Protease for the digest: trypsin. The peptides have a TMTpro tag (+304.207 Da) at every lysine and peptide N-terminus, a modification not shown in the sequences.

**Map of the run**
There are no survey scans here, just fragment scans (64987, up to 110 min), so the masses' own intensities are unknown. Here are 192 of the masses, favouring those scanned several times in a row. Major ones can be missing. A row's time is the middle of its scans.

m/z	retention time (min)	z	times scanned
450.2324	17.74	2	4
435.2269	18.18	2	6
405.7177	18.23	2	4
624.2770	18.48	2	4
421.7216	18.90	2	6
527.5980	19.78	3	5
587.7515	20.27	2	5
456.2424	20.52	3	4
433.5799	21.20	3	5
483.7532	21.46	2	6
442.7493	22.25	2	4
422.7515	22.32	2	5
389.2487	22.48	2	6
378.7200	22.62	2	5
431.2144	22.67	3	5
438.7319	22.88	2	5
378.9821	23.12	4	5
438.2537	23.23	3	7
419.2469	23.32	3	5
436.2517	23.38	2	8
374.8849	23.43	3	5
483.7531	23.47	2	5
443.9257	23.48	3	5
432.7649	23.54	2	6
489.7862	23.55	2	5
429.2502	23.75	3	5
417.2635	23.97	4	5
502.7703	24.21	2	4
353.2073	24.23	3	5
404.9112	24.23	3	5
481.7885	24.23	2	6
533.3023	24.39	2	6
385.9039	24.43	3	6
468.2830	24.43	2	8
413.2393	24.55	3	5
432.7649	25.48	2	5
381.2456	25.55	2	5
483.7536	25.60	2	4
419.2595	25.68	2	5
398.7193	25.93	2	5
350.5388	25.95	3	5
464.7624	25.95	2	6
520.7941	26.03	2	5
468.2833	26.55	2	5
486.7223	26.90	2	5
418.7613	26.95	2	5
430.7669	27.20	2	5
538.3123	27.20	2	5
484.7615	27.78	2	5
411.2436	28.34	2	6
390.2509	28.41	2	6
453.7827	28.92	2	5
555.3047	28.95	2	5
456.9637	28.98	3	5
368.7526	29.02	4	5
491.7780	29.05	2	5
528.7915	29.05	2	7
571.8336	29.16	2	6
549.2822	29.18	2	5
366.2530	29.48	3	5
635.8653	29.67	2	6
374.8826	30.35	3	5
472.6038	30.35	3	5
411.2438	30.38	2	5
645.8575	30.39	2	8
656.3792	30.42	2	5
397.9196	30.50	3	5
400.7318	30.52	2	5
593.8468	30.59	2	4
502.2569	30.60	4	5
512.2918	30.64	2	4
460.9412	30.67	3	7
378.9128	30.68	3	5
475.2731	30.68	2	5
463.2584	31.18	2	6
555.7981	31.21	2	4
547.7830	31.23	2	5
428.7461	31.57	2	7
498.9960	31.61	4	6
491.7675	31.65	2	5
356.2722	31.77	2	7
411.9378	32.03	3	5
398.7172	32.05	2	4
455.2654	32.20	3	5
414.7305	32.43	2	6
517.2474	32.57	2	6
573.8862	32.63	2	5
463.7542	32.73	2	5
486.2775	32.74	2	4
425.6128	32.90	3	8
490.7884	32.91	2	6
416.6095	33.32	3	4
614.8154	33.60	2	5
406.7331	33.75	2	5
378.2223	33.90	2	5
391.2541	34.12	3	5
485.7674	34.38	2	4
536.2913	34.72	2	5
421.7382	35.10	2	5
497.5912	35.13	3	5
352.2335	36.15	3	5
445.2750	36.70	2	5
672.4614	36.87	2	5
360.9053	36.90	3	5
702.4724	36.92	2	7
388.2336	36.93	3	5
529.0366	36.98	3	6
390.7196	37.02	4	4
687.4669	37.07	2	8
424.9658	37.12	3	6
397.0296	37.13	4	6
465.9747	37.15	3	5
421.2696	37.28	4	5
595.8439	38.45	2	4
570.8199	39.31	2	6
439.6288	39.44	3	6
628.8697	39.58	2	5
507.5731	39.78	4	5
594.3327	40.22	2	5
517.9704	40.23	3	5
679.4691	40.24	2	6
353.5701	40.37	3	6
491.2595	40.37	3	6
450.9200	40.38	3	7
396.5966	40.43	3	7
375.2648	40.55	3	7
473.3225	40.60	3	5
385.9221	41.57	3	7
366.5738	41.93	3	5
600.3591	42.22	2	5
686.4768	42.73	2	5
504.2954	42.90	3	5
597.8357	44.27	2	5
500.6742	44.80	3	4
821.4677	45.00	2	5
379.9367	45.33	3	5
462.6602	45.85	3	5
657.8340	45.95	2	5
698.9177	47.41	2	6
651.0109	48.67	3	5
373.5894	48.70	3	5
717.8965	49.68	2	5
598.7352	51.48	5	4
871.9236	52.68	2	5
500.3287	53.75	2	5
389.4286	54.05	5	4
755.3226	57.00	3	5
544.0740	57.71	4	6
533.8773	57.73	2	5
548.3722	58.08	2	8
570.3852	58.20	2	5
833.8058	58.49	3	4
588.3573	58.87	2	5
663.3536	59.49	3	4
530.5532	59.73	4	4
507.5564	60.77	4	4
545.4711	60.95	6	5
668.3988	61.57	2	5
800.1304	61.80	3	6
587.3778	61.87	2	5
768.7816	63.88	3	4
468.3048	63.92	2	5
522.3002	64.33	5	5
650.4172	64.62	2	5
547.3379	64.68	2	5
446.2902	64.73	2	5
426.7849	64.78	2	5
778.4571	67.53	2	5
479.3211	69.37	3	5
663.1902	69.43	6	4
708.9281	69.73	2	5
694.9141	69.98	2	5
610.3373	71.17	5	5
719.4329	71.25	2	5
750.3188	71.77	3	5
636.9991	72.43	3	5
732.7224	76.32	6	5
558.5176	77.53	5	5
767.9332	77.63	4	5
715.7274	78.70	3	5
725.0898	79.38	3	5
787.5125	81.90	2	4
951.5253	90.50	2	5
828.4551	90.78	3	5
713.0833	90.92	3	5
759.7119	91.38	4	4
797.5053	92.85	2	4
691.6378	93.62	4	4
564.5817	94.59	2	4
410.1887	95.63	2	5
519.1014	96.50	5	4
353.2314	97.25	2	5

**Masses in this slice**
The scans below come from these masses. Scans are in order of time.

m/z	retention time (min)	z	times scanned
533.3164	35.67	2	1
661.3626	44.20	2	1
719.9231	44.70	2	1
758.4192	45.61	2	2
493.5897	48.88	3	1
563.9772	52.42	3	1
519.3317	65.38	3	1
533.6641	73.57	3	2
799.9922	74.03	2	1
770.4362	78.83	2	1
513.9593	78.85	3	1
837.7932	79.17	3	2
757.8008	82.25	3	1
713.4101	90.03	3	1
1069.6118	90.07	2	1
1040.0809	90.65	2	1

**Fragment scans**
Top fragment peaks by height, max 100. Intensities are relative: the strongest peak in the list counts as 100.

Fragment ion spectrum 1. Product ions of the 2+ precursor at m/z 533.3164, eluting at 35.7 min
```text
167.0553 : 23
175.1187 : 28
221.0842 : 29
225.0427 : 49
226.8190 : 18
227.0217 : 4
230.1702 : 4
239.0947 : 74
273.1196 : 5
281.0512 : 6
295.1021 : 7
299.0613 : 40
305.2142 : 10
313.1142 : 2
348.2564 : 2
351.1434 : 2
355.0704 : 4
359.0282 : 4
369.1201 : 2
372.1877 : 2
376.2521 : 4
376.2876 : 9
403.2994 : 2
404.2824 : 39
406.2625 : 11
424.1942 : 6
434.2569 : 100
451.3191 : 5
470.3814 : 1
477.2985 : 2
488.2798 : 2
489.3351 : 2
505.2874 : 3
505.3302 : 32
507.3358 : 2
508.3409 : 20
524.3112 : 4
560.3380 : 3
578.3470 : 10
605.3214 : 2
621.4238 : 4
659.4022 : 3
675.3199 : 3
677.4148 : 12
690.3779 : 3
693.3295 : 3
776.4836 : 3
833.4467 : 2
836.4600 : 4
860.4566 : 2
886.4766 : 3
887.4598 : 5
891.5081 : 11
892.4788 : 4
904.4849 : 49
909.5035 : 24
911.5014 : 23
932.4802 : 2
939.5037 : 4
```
Labelled peaks: [(175.12, "y1 +R"), (488.28, "y4 +VVD"), (690.38, "y6 +TT"), (376.25, "b1 +A"), (477.30, "b2 +T"), (578.35, "b3 +T"), (677.41, "b4 +V"), (776.48, "b5 +V"), (891.51, "b6 +D"), (273.12, "y2-NH3"), (372.19, "y3-NH3"), (560.34, "b3-H2O"), (659.40, "b4-H2O"), (348.26, "a1"), (524.31, "precursor-H2O++"), (305.21, "intact tag")]
First choice: ATTVVDR
How sure: highly likely, 90%

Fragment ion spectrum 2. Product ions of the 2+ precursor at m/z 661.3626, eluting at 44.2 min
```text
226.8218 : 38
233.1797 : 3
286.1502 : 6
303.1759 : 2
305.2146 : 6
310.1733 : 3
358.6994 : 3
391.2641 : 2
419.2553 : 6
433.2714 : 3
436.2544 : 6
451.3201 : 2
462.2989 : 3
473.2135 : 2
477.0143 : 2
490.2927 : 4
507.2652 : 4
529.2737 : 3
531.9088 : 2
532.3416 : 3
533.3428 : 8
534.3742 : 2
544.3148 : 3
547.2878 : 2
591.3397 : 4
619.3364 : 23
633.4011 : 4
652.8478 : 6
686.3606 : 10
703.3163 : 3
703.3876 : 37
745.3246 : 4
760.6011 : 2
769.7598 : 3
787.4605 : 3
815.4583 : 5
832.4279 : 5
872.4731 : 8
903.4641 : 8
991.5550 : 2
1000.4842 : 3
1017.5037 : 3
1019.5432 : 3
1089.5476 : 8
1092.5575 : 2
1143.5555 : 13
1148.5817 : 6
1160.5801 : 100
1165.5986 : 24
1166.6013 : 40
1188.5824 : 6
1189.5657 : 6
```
Labelled peaks: [(303.18, "y2 +QR"), (507.27, "y4 +GF"), (703.39, "y6 +PV"), (832.43, "y7 +E"), (903.46, "y8 +A"), (419.26, "b1 +N"), (490.29, "b2 +A"), (619.34, "b3 +E"), (815.46, "b5 +PV"), (872.47, "b6 +G"), (1019.54, "b7 +F"), (286.15, "y2-NH3"), (686.36, "y6-NH3"), (391.26, "a1"), (462.30, "a2"), (591.34, "a3"), (787.46, "a5"), (991.56, "a7"), (652.85, "precursor-NH3++"), (529.27, "internal-PVGFQ"), (305.21, "intact tag")]
First choice: NAEPVGFQR
How sure: almost certain, 99%

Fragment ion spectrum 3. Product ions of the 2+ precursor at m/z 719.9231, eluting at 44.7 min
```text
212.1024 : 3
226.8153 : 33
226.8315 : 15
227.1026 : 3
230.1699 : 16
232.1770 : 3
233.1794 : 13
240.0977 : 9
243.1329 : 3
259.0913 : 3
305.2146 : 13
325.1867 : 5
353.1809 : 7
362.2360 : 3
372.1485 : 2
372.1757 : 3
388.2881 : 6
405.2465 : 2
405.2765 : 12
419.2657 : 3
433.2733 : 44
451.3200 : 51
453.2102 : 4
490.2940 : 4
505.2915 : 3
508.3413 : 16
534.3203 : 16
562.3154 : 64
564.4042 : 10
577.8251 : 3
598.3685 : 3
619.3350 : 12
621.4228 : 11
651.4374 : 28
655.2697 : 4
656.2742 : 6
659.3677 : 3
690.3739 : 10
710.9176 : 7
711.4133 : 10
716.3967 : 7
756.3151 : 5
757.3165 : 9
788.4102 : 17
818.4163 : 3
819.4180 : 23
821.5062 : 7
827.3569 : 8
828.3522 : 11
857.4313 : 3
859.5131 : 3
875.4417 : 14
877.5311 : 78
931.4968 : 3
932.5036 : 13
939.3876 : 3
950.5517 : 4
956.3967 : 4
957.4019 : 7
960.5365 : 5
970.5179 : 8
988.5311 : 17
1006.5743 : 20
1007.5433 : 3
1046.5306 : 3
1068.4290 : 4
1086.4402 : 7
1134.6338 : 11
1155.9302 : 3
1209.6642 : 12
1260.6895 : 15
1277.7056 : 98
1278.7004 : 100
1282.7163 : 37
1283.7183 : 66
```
Labelled peaks: [(451.32, "y1 +K"), (564.40, "y2 +I"), (651.44, "y3 +S"), (877.53, "y5 +PE"), (1006.57, "y6 +E"), (433.27, "b1 +Q"), (562.32, "b2 +E"), (659.37, "b3 +P"), (788.41, "b4 +E"), (875.44, "b5 +S"), (988.53, "b6 +I"), (859.51, "y5-H2O"), (857.43, "b5-H2O"), (970.52, "b6-H2O"), (405.28, "a1"), (534.32, "a2"), (960.54, "a6"), (710.92, "precursor-H2O++"), (711.41, "precursor-NH3++"), (305.21, "intact tag")]
First choice: QEPESIK
How sure: almost certain, 99%

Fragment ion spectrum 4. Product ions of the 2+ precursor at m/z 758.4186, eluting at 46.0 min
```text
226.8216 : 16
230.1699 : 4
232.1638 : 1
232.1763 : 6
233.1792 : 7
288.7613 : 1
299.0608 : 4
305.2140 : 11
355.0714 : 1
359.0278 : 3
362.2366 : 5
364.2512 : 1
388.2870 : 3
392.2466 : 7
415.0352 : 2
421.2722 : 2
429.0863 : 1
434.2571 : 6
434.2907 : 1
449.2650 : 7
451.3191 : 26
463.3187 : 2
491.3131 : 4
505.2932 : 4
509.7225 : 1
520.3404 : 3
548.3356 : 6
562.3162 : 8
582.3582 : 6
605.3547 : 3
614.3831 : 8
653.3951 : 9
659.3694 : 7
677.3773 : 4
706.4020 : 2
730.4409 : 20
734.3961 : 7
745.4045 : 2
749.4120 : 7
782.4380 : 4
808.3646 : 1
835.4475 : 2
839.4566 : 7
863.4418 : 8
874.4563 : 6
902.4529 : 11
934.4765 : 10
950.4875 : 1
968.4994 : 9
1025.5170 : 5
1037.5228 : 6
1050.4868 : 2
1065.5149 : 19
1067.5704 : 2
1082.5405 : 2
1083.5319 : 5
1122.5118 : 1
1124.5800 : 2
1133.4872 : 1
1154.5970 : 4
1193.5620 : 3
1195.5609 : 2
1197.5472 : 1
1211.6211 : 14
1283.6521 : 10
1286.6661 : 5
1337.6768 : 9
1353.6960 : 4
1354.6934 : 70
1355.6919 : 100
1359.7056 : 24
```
Labelled peaks: [(451.32, "y1 +K"), (582.36, "y2 +M"), (653.40, "y3 +A"), (782.44, "y4 +E"), (1025.52, "y6 +NE"), (1124.58, "y7 +V"), (392.25, "b1 +S"), (491.31, "b2 +V"), (605.35, "b3 +N"), (734.40, "b4 +E"), (863.44, "b5 +E"), (934.48, "b6 +A"), (1065.51, "b7 +M"), (434.29, "y1-NH3"), (364.25, "a1"), (463.32, "a2"), (706.40, "a4"), (835.45, "a5"), (1037.52, "a7"), (749.41, "precursor-H2O++"), (305.21, "intact tag")]
First choice: SVNEEAMK
How sure: almost certain, 99%

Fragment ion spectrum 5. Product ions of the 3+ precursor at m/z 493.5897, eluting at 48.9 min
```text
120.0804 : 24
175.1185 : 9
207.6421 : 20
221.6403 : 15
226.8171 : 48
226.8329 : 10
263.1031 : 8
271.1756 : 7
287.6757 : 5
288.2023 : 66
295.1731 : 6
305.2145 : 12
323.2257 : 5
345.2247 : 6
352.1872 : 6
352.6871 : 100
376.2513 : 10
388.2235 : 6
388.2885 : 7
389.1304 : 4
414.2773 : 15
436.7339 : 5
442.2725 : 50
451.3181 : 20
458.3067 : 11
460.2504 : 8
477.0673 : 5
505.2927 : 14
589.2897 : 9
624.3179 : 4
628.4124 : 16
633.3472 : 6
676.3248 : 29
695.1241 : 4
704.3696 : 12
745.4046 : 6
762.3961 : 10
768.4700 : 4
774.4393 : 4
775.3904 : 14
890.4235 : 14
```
Labelled peaks: [(175.12, "y1 +R"), (288.20, "y2 +I"), (460.25, "y4 +GD"), (589.29, "y5 +E"), (676.32, "y6 +S"), (775.39, "y7 +V"), (890.42, "y8 +D"), (442.27, "b1 +H"), (221.64, "b1++"), (295.17, "b2++ +F"), (704.37, "b3 +D"), (352.69, "b3++"), (271.18, "y2-NH3"), (436.73, "b5-H2O++"), (414.28, "a1"), (263.10, "internal-FD"), (389.13, "internal-SEGD"), (120.08, "F immonium"), (305.21, "intact tag")]
First choice: HFDVSEGDIR
How sure: almost certain, 99%

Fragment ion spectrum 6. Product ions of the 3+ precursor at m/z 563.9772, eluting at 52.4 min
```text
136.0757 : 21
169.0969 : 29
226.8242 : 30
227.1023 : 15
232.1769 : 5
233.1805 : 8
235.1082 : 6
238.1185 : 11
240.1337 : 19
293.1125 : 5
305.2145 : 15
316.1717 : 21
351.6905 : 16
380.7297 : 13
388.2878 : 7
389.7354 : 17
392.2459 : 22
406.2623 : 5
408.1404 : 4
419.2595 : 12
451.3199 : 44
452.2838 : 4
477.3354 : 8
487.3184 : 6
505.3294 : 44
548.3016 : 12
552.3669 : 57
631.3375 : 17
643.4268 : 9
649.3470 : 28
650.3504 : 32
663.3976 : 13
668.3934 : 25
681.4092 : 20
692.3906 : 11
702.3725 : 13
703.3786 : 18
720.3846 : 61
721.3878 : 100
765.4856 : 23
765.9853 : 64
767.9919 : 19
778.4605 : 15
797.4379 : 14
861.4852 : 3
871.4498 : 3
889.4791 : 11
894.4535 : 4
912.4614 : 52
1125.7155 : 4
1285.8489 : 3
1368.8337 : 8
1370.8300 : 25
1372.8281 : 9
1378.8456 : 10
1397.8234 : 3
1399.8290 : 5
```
Labelled peaks: [(451.32, "y1 +K"), (552.37, "y2 +T"), (681.41, "y3 +E"), (778.46, "y4 +P"), (389.74, "y4++"), (392.25, "b1 +S"), (505.33, "b2 +I"), (668.39, "b3 +Y"), (797.44, "b4 +E"), (912.46, "b5 +D"), (663.40, "y3-H2O"), (380.73, "y4-H2O++"), (487.32, "b2-H2O"), (894.45, "b5-H2O"), (477.34, "a2"), (408.14, "internal-YED"), (136.08, "Y immonium"), (305.21, "intact tag")]
First choice: SIYEDPETK
How sure: almost certain, 99%

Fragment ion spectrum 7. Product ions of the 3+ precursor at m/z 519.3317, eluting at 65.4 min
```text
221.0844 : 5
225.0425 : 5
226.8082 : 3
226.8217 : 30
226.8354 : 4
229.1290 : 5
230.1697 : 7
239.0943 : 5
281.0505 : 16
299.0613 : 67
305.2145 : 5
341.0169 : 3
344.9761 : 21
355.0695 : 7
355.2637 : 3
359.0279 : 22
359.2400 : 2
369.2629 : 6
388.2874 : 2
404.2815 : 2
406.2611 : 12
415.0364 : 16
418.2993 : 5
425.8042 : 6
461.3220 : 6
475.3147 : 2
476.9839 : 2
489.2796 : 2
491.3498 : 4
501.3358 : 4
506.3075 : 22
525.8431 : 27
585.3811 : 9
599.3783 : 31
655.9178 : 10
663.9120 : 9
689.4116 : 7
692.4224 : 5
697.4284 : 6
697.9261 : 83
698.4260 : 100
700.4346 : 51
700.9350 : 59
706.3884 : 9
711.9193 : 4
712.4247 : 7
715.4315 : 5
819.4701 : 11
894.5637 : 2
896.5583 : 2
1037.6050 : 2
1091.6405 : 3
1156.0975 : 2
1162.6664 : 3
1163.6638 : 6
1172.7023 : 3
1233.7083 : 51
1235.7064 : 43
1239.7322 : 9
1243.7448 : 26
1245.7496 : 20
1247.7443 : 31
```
Labelled peaks: [(359.24, "y3 +IAR"), (506.31, "y4 +F"), (706.39, "y6 +AE"), (819.47, "y7 +I"), (369.26, "b1++ +K"), (425.80, "b2++ +I"), (461.32, "b3++ +A"), (525.84, "b4++ +E"), (599.38, "b5++ +F"), (655.92, "b6++ +I"), (229.13, "y2-NH3"), (489.28, "y4-NH3"), (305.21, "intact tag")]
First choice: KIAEFIAR
How sure: highly likely, 90%

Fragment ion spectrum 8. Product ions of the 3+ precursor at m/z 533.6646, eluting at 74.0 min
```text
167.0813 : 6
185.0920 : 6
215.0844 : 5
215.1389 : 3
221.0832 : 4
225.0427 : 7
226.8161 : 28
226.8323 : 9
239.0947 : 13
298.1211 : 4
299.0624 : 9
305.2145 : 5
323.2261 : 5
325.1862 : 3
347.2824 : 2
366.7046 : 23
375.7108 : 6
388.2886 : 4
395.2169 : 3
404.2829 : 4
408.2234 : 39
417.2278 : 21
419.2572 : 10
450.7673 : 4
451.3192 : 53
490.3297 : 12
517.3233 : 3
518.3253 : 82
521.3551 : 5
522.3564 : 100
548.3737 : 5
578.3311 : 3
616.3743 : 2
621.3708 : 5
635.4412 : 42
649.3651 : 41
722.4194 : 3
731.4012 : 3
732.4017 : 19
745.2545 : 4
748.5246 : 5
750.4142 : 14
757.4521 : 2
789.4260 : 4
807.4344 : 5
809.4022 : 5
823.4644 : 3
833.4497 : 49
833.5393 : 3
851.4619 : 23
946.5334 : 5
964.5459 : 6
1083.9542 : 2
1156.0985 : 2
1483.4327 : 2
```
Labelled peaks: [(451.32, "y1 +K"), (522.36, "y2 +A"), (635.44, "y3 +I"), (748.52, "y4 +L"), (419.26, "b2 +GG"), (518.33, "b3 +V"), (649.37, "b4 +M"), (750.41, "b5 +T"), (851.46, "b6 +T"), (964.55, "b7 +L"), (732.40, "b5-H2O"), (833.45, "b6-H2O"), (946.53, "b7-H2O"), (490.33, "a3"), (621.37, "a4"), (722.42, "a5"), (823.46, "a6"), (215.14, "internal-TL"), (305.21, "intact tag")]
First choice: GGVMTTLIAK
How sure: almost certain, 99%

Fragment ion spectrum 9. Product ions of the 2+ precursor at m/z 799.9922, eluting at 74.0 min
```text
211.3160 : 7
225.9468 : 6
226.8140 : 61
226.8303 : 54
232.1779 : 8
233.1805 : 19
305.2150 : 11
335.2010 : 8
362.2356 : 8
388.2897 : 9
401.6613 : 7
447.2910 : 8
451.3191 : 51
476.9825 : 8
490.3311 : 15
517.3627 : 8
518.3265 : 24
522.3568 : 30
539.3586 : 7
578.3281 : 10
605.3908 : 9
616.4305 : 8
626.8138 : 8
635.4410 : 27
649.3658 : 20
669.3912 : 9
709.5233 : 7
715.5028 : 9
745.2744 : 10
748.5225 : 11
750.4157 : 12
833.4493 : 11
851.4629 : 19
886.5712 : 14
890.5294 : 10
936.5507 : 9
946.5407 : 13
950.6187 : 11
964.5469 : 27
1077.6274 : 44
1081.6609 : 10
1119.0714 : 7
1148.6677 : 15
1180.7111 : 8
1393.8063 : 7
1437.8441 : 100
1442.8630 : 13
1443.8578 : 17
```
The same neutral mass as scan 8, in a different charge state and at about the same time. The peaks in common include scan 8's b4, b5, b6, b7, y1, y2, y3 and y4.
Labelled peaks: [(451.32, "y1 +K"), (522.36, "y2 +A"), (635.44, "y3 +I"), (748.52, "y4 +L"), (950.62, "y6 +TT"), (1081.66, "y7 +M"), (362.24, "b1 +G"), (518.33, "b3 +GV"), (649.37, "b4 +M"), (750.42, "b5 +T"), (851.46, "b6 +T"), (964.55, "b7 +L"), (1077.63, "b8 +I"), (1148.67, "b9 +A"), (833.45, "b6-H2O"), (946.54, "b7-H2O"), (490.33, "a3"), (936.55, "a7"), (305.22, "intact tag")]
First choice: GGVMTTLIAK
How sure: almost certain, 99%

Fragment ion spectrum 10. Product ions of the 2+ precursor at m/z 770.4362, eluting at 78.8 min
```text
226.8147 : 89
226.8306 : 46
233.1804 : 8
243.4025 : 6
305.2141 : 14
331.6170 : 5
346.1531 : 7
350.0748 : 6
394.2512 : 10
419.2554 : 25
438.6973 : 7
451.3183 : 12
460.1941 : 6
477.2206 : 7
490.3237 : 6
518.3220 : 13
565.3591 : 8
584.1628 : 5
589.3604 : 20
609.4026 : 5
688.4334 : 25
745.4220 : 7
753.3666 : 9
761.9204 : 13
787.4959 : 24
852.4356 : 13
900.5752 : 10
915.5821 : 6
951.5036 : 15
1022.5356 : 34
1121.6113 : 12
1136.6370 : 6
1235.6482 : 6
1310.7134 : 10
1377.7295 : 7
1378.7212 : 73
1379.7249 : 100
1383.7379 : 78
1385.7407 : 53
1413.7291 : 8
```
Labelled peaks: [(477.22, "y4"), (753.37, "y6 +LY"), (852.44, "y7 +V"), (951.50, "y8 +V"), (1022.54, "y9 +A"), (1121.61, "y10 +V"), (419.26, "b1 +N"), (518.32, "b2 +V"), (589.36, "b3 +A"), (688.43, "b4 +V"), (787.50, "b5 +V"), (900.58, "b6 +L"), (346.15, "y3-NH3"), (460.19, "y4-NH3"), (490.32, "a2"), (761.92, "precursor-NH3++"), (305.21, "intact tag")]
First choice: NVAVVLYNMGR
How sure: almost certain, 99%

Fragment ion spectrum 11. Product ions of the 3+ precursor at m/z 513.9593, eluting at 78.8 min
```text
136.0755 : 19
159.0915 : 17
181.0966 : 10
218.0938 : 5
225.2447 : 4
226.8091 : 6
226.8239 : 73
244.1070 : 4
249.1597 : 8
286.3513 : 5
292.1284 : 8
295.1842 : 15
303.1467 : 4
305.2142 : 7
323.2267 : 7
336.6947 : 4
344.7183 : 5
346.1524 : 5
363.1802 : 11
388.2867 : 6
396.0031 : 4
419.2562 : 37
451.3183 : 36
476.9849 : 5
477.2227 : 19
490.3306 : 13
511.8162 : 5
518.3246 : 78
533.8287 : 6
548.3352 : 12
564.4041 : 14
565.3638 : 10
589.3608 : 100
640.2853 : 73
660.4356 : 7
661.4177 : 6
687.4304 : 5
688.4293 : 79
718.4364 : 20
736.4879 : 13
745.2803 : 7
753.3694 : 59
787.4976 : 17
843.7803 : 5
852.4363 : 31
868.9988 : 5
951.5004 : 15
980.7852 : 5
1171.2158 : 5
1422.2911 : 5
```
The same neutral mass as scan 10, in a different charge state and at about the same time. The peaks in common include that scan's b2, b3, b4, b5, y4, y6, y7 and y8.
Labelled peaks: [(363.18, "y3 +MGR"), (477.22, "y4 +N"), (640.29, "y5 +Y"), (753.37, "y6 +L"), (852.44, "y7 +V"), (951.50, "y8 +V"), (419.26, "b1 +N"), (518.32, "b2 +V"), (589.36, "b3 +A"), (688.43, "b4 +V"), (787.50, "b5 +V"), (346.15, "y3-NH3"), (490.33, "a2"), (660.44, "a4"), (136.08, "Y immonium"), (305.21, "intact tag")]
First choice: NVAVVLYNMGR
How sure: almost certain, 99%

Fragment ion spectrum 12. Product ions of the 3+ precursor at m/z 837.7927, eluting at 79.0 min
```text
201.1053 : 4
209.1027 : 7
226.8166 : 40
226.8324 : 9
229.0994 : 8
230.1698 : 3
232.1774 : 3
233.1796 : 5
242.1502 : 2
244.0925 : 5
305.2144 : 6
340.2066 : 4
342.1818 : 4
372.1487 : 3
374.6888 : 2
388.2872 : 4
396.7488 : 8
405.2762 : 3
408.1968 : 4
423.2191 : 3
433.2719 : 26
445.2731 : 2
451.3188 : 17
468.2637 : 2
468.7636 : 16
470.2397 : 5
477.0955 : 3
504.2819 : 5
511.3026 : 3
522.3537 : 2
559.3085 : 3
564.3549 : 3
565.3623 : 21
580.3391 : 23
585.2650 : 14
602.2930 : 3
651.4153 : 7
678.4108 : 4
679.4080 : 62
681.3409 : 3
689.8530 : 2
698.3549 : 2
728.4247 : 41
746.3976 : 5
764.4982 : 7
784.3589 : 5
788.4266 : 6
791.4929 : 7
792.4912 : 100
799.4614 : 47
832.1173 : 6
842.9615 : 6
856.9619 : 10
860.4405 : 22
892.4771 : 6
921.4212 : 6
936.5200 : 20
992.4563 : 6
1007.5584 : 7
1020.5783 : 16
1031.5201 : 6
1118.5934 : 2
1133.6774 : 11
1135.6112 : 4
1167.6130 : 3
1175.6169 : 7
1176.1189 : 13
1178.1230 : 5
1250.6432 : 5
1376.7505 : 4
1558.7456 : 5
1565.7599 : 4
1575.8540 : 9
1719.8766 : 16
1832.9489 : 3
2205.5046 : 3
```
Labelled peaks: [(451.32, "y1 +K"), (565.36, "y2 +N"), (728.42, "y3 +Y"), (799.46, "y4 +A"), (936.52, "y5 +H"), (468.76, "y5++"), (1007.56, "y6 +A"), (504.28, "y6++"), (1135.61, "y7 +Q"), (1250.64, "y8 +D"), (689.85, "y9++ +Q"), (746.40, "y10++ +I"), (1719.88, "y12 +PM"), (860.44, "y12++"), (1832.95, "y13 +I"), (433.27, "b1 +Q"), (580.34, "b2 +F"), (679.41, "b3 +V"), (792.49, "b4 +I"), (1020.58, "b6 +PM"), (1133.68, "b7 +I"), (1376.75, "b9 +QD"), (1575.85, "b11 +QA"), (856.96, "b12++ +H"), (892.48, "b13++ +A"), (1118.59, "y7-NH3"), (681.34, "y9-NH3++"), (405.28, "a1"), (651.42, "a3"), (764.50, "a4"), (832.12, "precursor-NH3+++"), (201.11, "internal-PM-CO"), (209.10, "internal-AH"), (229.10, "internal-PM"), (242.15, "internal-IQ"), (244.09, "internal-QD"), (342.18, "internal-IPM"), (372.15, "internal-QDQ"), (408.20, "internal-QAHA"), (470.24, "internal-PMIQ"), (585.27, "internal-PMIQD"), (305.21, "intact tag")]
First choice: QFVIPMIQDQAHAYNK
How sure: almost certain, 99%

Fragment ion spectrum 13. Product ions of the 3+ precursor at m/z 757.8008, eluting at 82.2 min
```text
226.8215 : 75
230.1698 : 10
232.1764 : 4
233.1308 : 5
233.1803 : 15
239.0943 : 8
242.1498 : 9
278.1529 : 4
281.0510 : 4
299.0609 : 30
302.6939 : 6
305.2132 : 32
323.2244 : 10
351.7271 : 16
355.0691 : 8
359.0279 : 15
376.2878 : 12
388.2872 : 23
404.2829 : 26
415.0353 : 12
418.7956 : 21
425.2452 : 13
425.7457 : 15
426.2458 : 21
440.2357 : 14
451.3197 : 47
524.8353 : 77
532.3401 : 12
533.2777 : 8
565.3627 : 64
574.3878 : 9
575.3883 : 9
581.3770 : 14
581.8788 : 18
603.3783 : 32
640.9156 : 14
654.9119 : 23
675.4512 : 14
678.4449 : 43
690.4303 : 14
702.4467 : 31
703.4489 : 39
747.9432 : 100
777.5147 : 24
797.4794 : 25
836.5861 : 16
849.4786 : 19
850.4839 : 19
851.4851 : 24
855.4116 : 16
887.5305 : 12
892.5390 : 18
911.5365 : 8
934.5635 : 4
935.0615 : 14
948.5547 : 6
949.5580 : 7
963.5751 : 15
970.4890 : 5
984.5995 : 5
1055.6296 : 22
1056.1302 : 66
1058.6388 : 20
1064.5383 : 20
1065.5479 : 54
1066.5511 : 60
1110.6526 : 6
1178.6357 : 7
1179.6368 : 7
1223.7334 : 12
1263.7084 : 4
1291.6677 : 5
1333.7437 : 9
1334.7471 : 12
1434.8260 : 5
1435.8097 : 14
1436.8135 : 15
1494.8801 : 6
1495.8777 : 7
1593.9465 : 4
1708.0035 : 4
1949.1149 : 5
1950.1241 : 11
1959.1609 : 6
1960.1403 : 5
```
Labelled peaks: [(451.32, "y1 +K"), (565.36, "y2 +N"), (678.44, "y3 +I"), (777.51, "y4 +V"), (892.54, "y5 +D"), (963.58, "y6 +A"), (1110.65, "y7 +F"), (1223.73, "y8 +L"), (1435.81, "y10 +PD"), (934.56, "y11++ +K"), (404.28, "b1 +V"), (836.59, "b2 +K"), (418.80, "b2++"), (524.84, "b4++ +PD"), (581.38, "b5++ +L"), (654.91, "b6++ +F"), (690.43, "b7++ +A"), (1494.88, "b8 +D"), (747.94, "b8++"), (1593.95, "b9 +V"), (797.48, "b9++"), (376.29, "a1"), (305.21, "intact tag"), (581.88, "b5++ isotope"), (1436.81, "y10 isotope"), (1495.88, "b8 isotope")]
First choice: VKPDLFADVINK
How sure: almost certain, 99%

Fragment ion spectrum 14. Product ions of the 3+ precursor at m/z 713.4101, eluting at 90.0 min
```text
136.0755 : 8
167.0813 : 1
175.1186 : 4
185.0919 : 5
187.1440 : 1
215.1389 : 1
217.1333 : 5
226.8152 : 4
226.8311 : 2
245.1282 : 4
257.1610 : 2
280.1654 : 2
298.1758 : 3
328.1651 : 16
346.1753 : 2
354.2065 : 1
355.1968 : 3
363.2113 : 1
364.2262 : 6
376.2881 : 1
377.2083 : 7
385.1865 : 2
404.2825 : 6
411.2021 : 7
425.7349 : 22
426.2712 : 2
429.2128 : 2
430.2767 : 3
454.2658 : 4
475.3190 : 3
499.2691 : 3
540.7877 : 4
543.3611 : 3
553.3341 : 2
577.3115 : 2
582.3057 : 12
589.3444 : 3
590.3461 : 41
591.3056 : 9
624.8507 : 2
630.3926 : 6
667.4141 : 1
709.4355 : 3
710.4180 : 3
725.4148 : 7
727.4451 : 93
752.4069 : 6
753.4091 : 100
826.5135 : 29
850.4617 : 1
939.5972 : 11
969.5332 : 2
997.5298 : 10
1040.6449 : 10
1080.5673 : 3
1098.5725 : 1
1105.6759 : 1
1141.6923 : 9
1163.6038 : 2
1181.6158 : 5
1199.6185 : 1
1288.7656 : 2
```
Labelled peaks: [(175.12, "y1 +R"), (430.28, "y4 +GVV"), (543.36, "y5 +L"), (630.39, "y6 +S"), (727.45, "y7 +P"), (364.23, "y7++"), (826.51, "y8 +V"), (939.60, "y9 +L"), (1040.64, "y10 +T"), (1141.69, "y11 +T"), (1288.77, "y12 +F"), (404.28, "b1 +V"), (475.32, "b2 +A"), (590.35, "b3 +D"), (753.41, "b4 +Y"), (850.46, "b5 +P"), (997.53, "b6 +F"), (1098.57, "b7 +T"), (1199.62, "b8 +T"), (257.16, "y2-NH3"), (709.44, "y7-H2O"), (710.42, "y7-NH3"), (1080.57, "b7-H2O"), (1181.62, "b8-H2O"), (376.29, "a1"), (725.41, "a4"), (969.53, "a6"), (167.08, "internal-PS-H2O"), (185.09, "internal-PS"), (187.14, "internal-TL-CO"), (215.14, "internal-TL"), (217.13, "internal-PF-CO"), (245.13, "internal-PF"), (280.17, "internal-PSL-H2O"), (298.18, "internal-PSL"), (328.17, "internal-PFT-H2O"), (346.18, "internal-PFT"), (355.20, "internal-PSLG"), (454.27, "internal-PSLGV"), (553.33, "internal-PSLGVV"), (136.08, "Y immonium")]
First choice: VADYPFTTLVPSLGVVR
How sure: almost certain, 99%

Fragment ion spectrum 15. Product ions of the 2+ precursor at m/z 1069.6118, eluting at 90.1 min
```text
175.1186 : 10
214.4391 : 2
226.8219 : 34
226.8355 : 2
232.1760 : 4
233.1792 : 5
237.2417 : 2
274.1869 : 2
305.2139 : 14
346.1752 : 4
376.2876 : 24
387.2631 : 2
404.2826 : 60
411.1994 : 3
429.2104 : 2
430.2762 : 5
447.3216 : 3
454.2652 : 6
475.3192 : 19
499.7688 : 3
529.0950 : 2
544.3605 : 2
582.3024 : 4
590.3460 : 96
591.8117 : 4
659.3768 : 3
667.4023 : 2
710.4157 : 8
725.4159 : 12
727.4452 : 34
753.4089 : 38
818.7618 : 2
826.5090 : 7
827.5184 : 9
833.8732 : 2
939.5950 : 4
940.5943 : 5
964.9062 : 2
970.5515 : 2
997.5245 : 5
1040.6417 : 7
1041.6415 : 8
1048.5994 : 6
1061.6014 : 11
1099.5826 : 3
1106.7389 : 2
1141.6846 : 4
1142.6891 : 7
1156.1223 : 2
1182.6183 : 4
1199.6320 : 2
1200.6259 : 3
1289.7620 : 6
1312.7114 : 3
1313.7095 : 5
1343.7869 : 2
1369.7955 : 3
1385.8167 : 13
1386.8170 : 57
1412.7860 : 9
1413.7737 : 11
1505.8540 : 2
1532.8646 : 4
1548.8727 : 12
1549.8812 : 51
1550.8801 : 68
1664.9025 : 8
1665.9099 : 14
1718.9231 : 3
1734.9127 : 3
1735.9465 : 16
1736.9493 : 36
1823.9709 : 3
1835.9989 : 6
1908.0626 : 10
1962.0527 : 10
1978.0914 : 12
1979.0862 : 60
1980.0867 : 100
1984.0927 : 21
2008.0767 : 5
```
The same neutral mass as scan 14, at another charge and at about the same time. Recurring here: scan 14's b8, y1, y4, y7, y8, y9, y10 and y11.
Labelled peaks: [(175.12, "y1 +R"), (274.19, "y2 +V"), (430.28, "y4 +GV"), (727.45, "y7 +PSL"), (826.51, "y8 +V"), (939.60, "y9 +L"), (1040.64, "y10 +T"), (1141.68, "y11 +T"), (1385.82, "y13 +PF"), (1548.87, "y14 +Y"), (404.28, "b1 +V"), (475.32, "b2 +A"), (590.35, "b3 +D"), (753.41, "b4 +Y"), (997.52, "b6 +PF"), (1199.63, "b8 +TT"), (1312.71, "b9 +L"), (710.42, "y7-NH3"), (376.29, "a1"), (447.32, "a2"), (725.42, "a4"), (346.18, "internal-PFT"), (454.27, "internal-PSLGV"), (659.38, "internal-PFTTLV"), (305.21, "intact tag"), (1041.64, "y10 isotope")]
First choice: VADYPFTTLVPSLGVVR
How sure: almost certain, 99%

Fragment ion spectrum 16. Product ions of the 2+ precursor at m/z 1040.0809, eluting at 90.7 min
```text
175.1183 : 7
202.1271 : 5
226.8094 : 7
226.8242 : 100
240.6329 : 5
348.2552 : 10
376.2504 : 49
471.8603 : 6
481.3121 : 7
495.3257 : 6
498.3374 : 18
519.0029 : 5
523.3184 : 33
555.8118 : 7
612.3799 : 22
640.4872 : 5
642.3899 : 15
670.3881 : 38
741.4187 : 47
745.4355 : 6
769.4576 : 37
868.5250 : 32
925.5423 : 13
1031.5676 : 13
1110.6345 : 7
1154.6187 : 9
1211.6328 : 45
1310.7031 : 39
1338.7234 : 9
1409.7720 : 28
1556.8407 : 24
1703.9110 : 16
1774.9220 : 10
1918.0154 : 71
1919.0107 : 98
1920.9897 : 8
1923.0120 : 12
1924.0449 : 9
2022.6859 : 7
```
Labelled peaks: [(175.12, "y1 +R"), (498.34, "y4 +PLI"), (612.38, "y5 +N"), (741.42, "y6 +E"), (1154.62, "y10"), (1211.63, "y11 +G"), (1310.70, "y12 +V"), (1409.77, "y13 +V"), (1556.84, "y14 +F"), (1703.91, "y15 +F"), (376.25, "b1 +A"), (523.32, "b2 +F"), (670.39, "b3 +F"), (769.46, "b4 +V"), (868.53, "b5 +V"), (925.54, "b6 +G"), (1110.63, "b8 +NA"), (1338.72, "b10 +LD"), (481.31, "y4-NH3"), (1774.92, "b14-NH3"), (348.26, "a1"), (495.33, "a2"), (642.39, "a3"), (1031.57, "precursor-NH3++")]
First choice: AFFVVGNALDENPLIR
How sure: almost certain, 99%

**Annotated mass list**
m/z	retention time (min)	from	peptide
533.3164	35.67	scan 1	ATTVVDR
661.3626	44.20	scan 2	NAEPVGFQR
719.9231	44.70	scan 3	QEPESIK
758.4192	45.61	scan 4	SVNEEAMK
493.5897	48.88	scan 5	HFDVSEGDIR
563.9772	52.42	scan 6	SIYEDPETK
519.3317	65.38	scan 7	KIAEFIAR
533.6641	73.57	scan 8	GGVMTTLIAK
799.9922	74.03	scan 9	GGVMTTLIAK
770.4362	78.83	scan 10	NVAVVLYNMGR
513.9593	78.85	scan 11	NVAVVLYNMGR
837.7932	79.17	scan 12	QFVIPMIQDQAHAYNK
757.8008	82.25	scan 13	VKPDLFADVINK
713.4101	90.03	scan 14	VADYPFTTLVPSLGVVR
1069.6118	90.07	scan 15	VADYPFTTLVPSLGVVR
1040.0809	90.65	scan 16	AFFVVGNALDENPLIR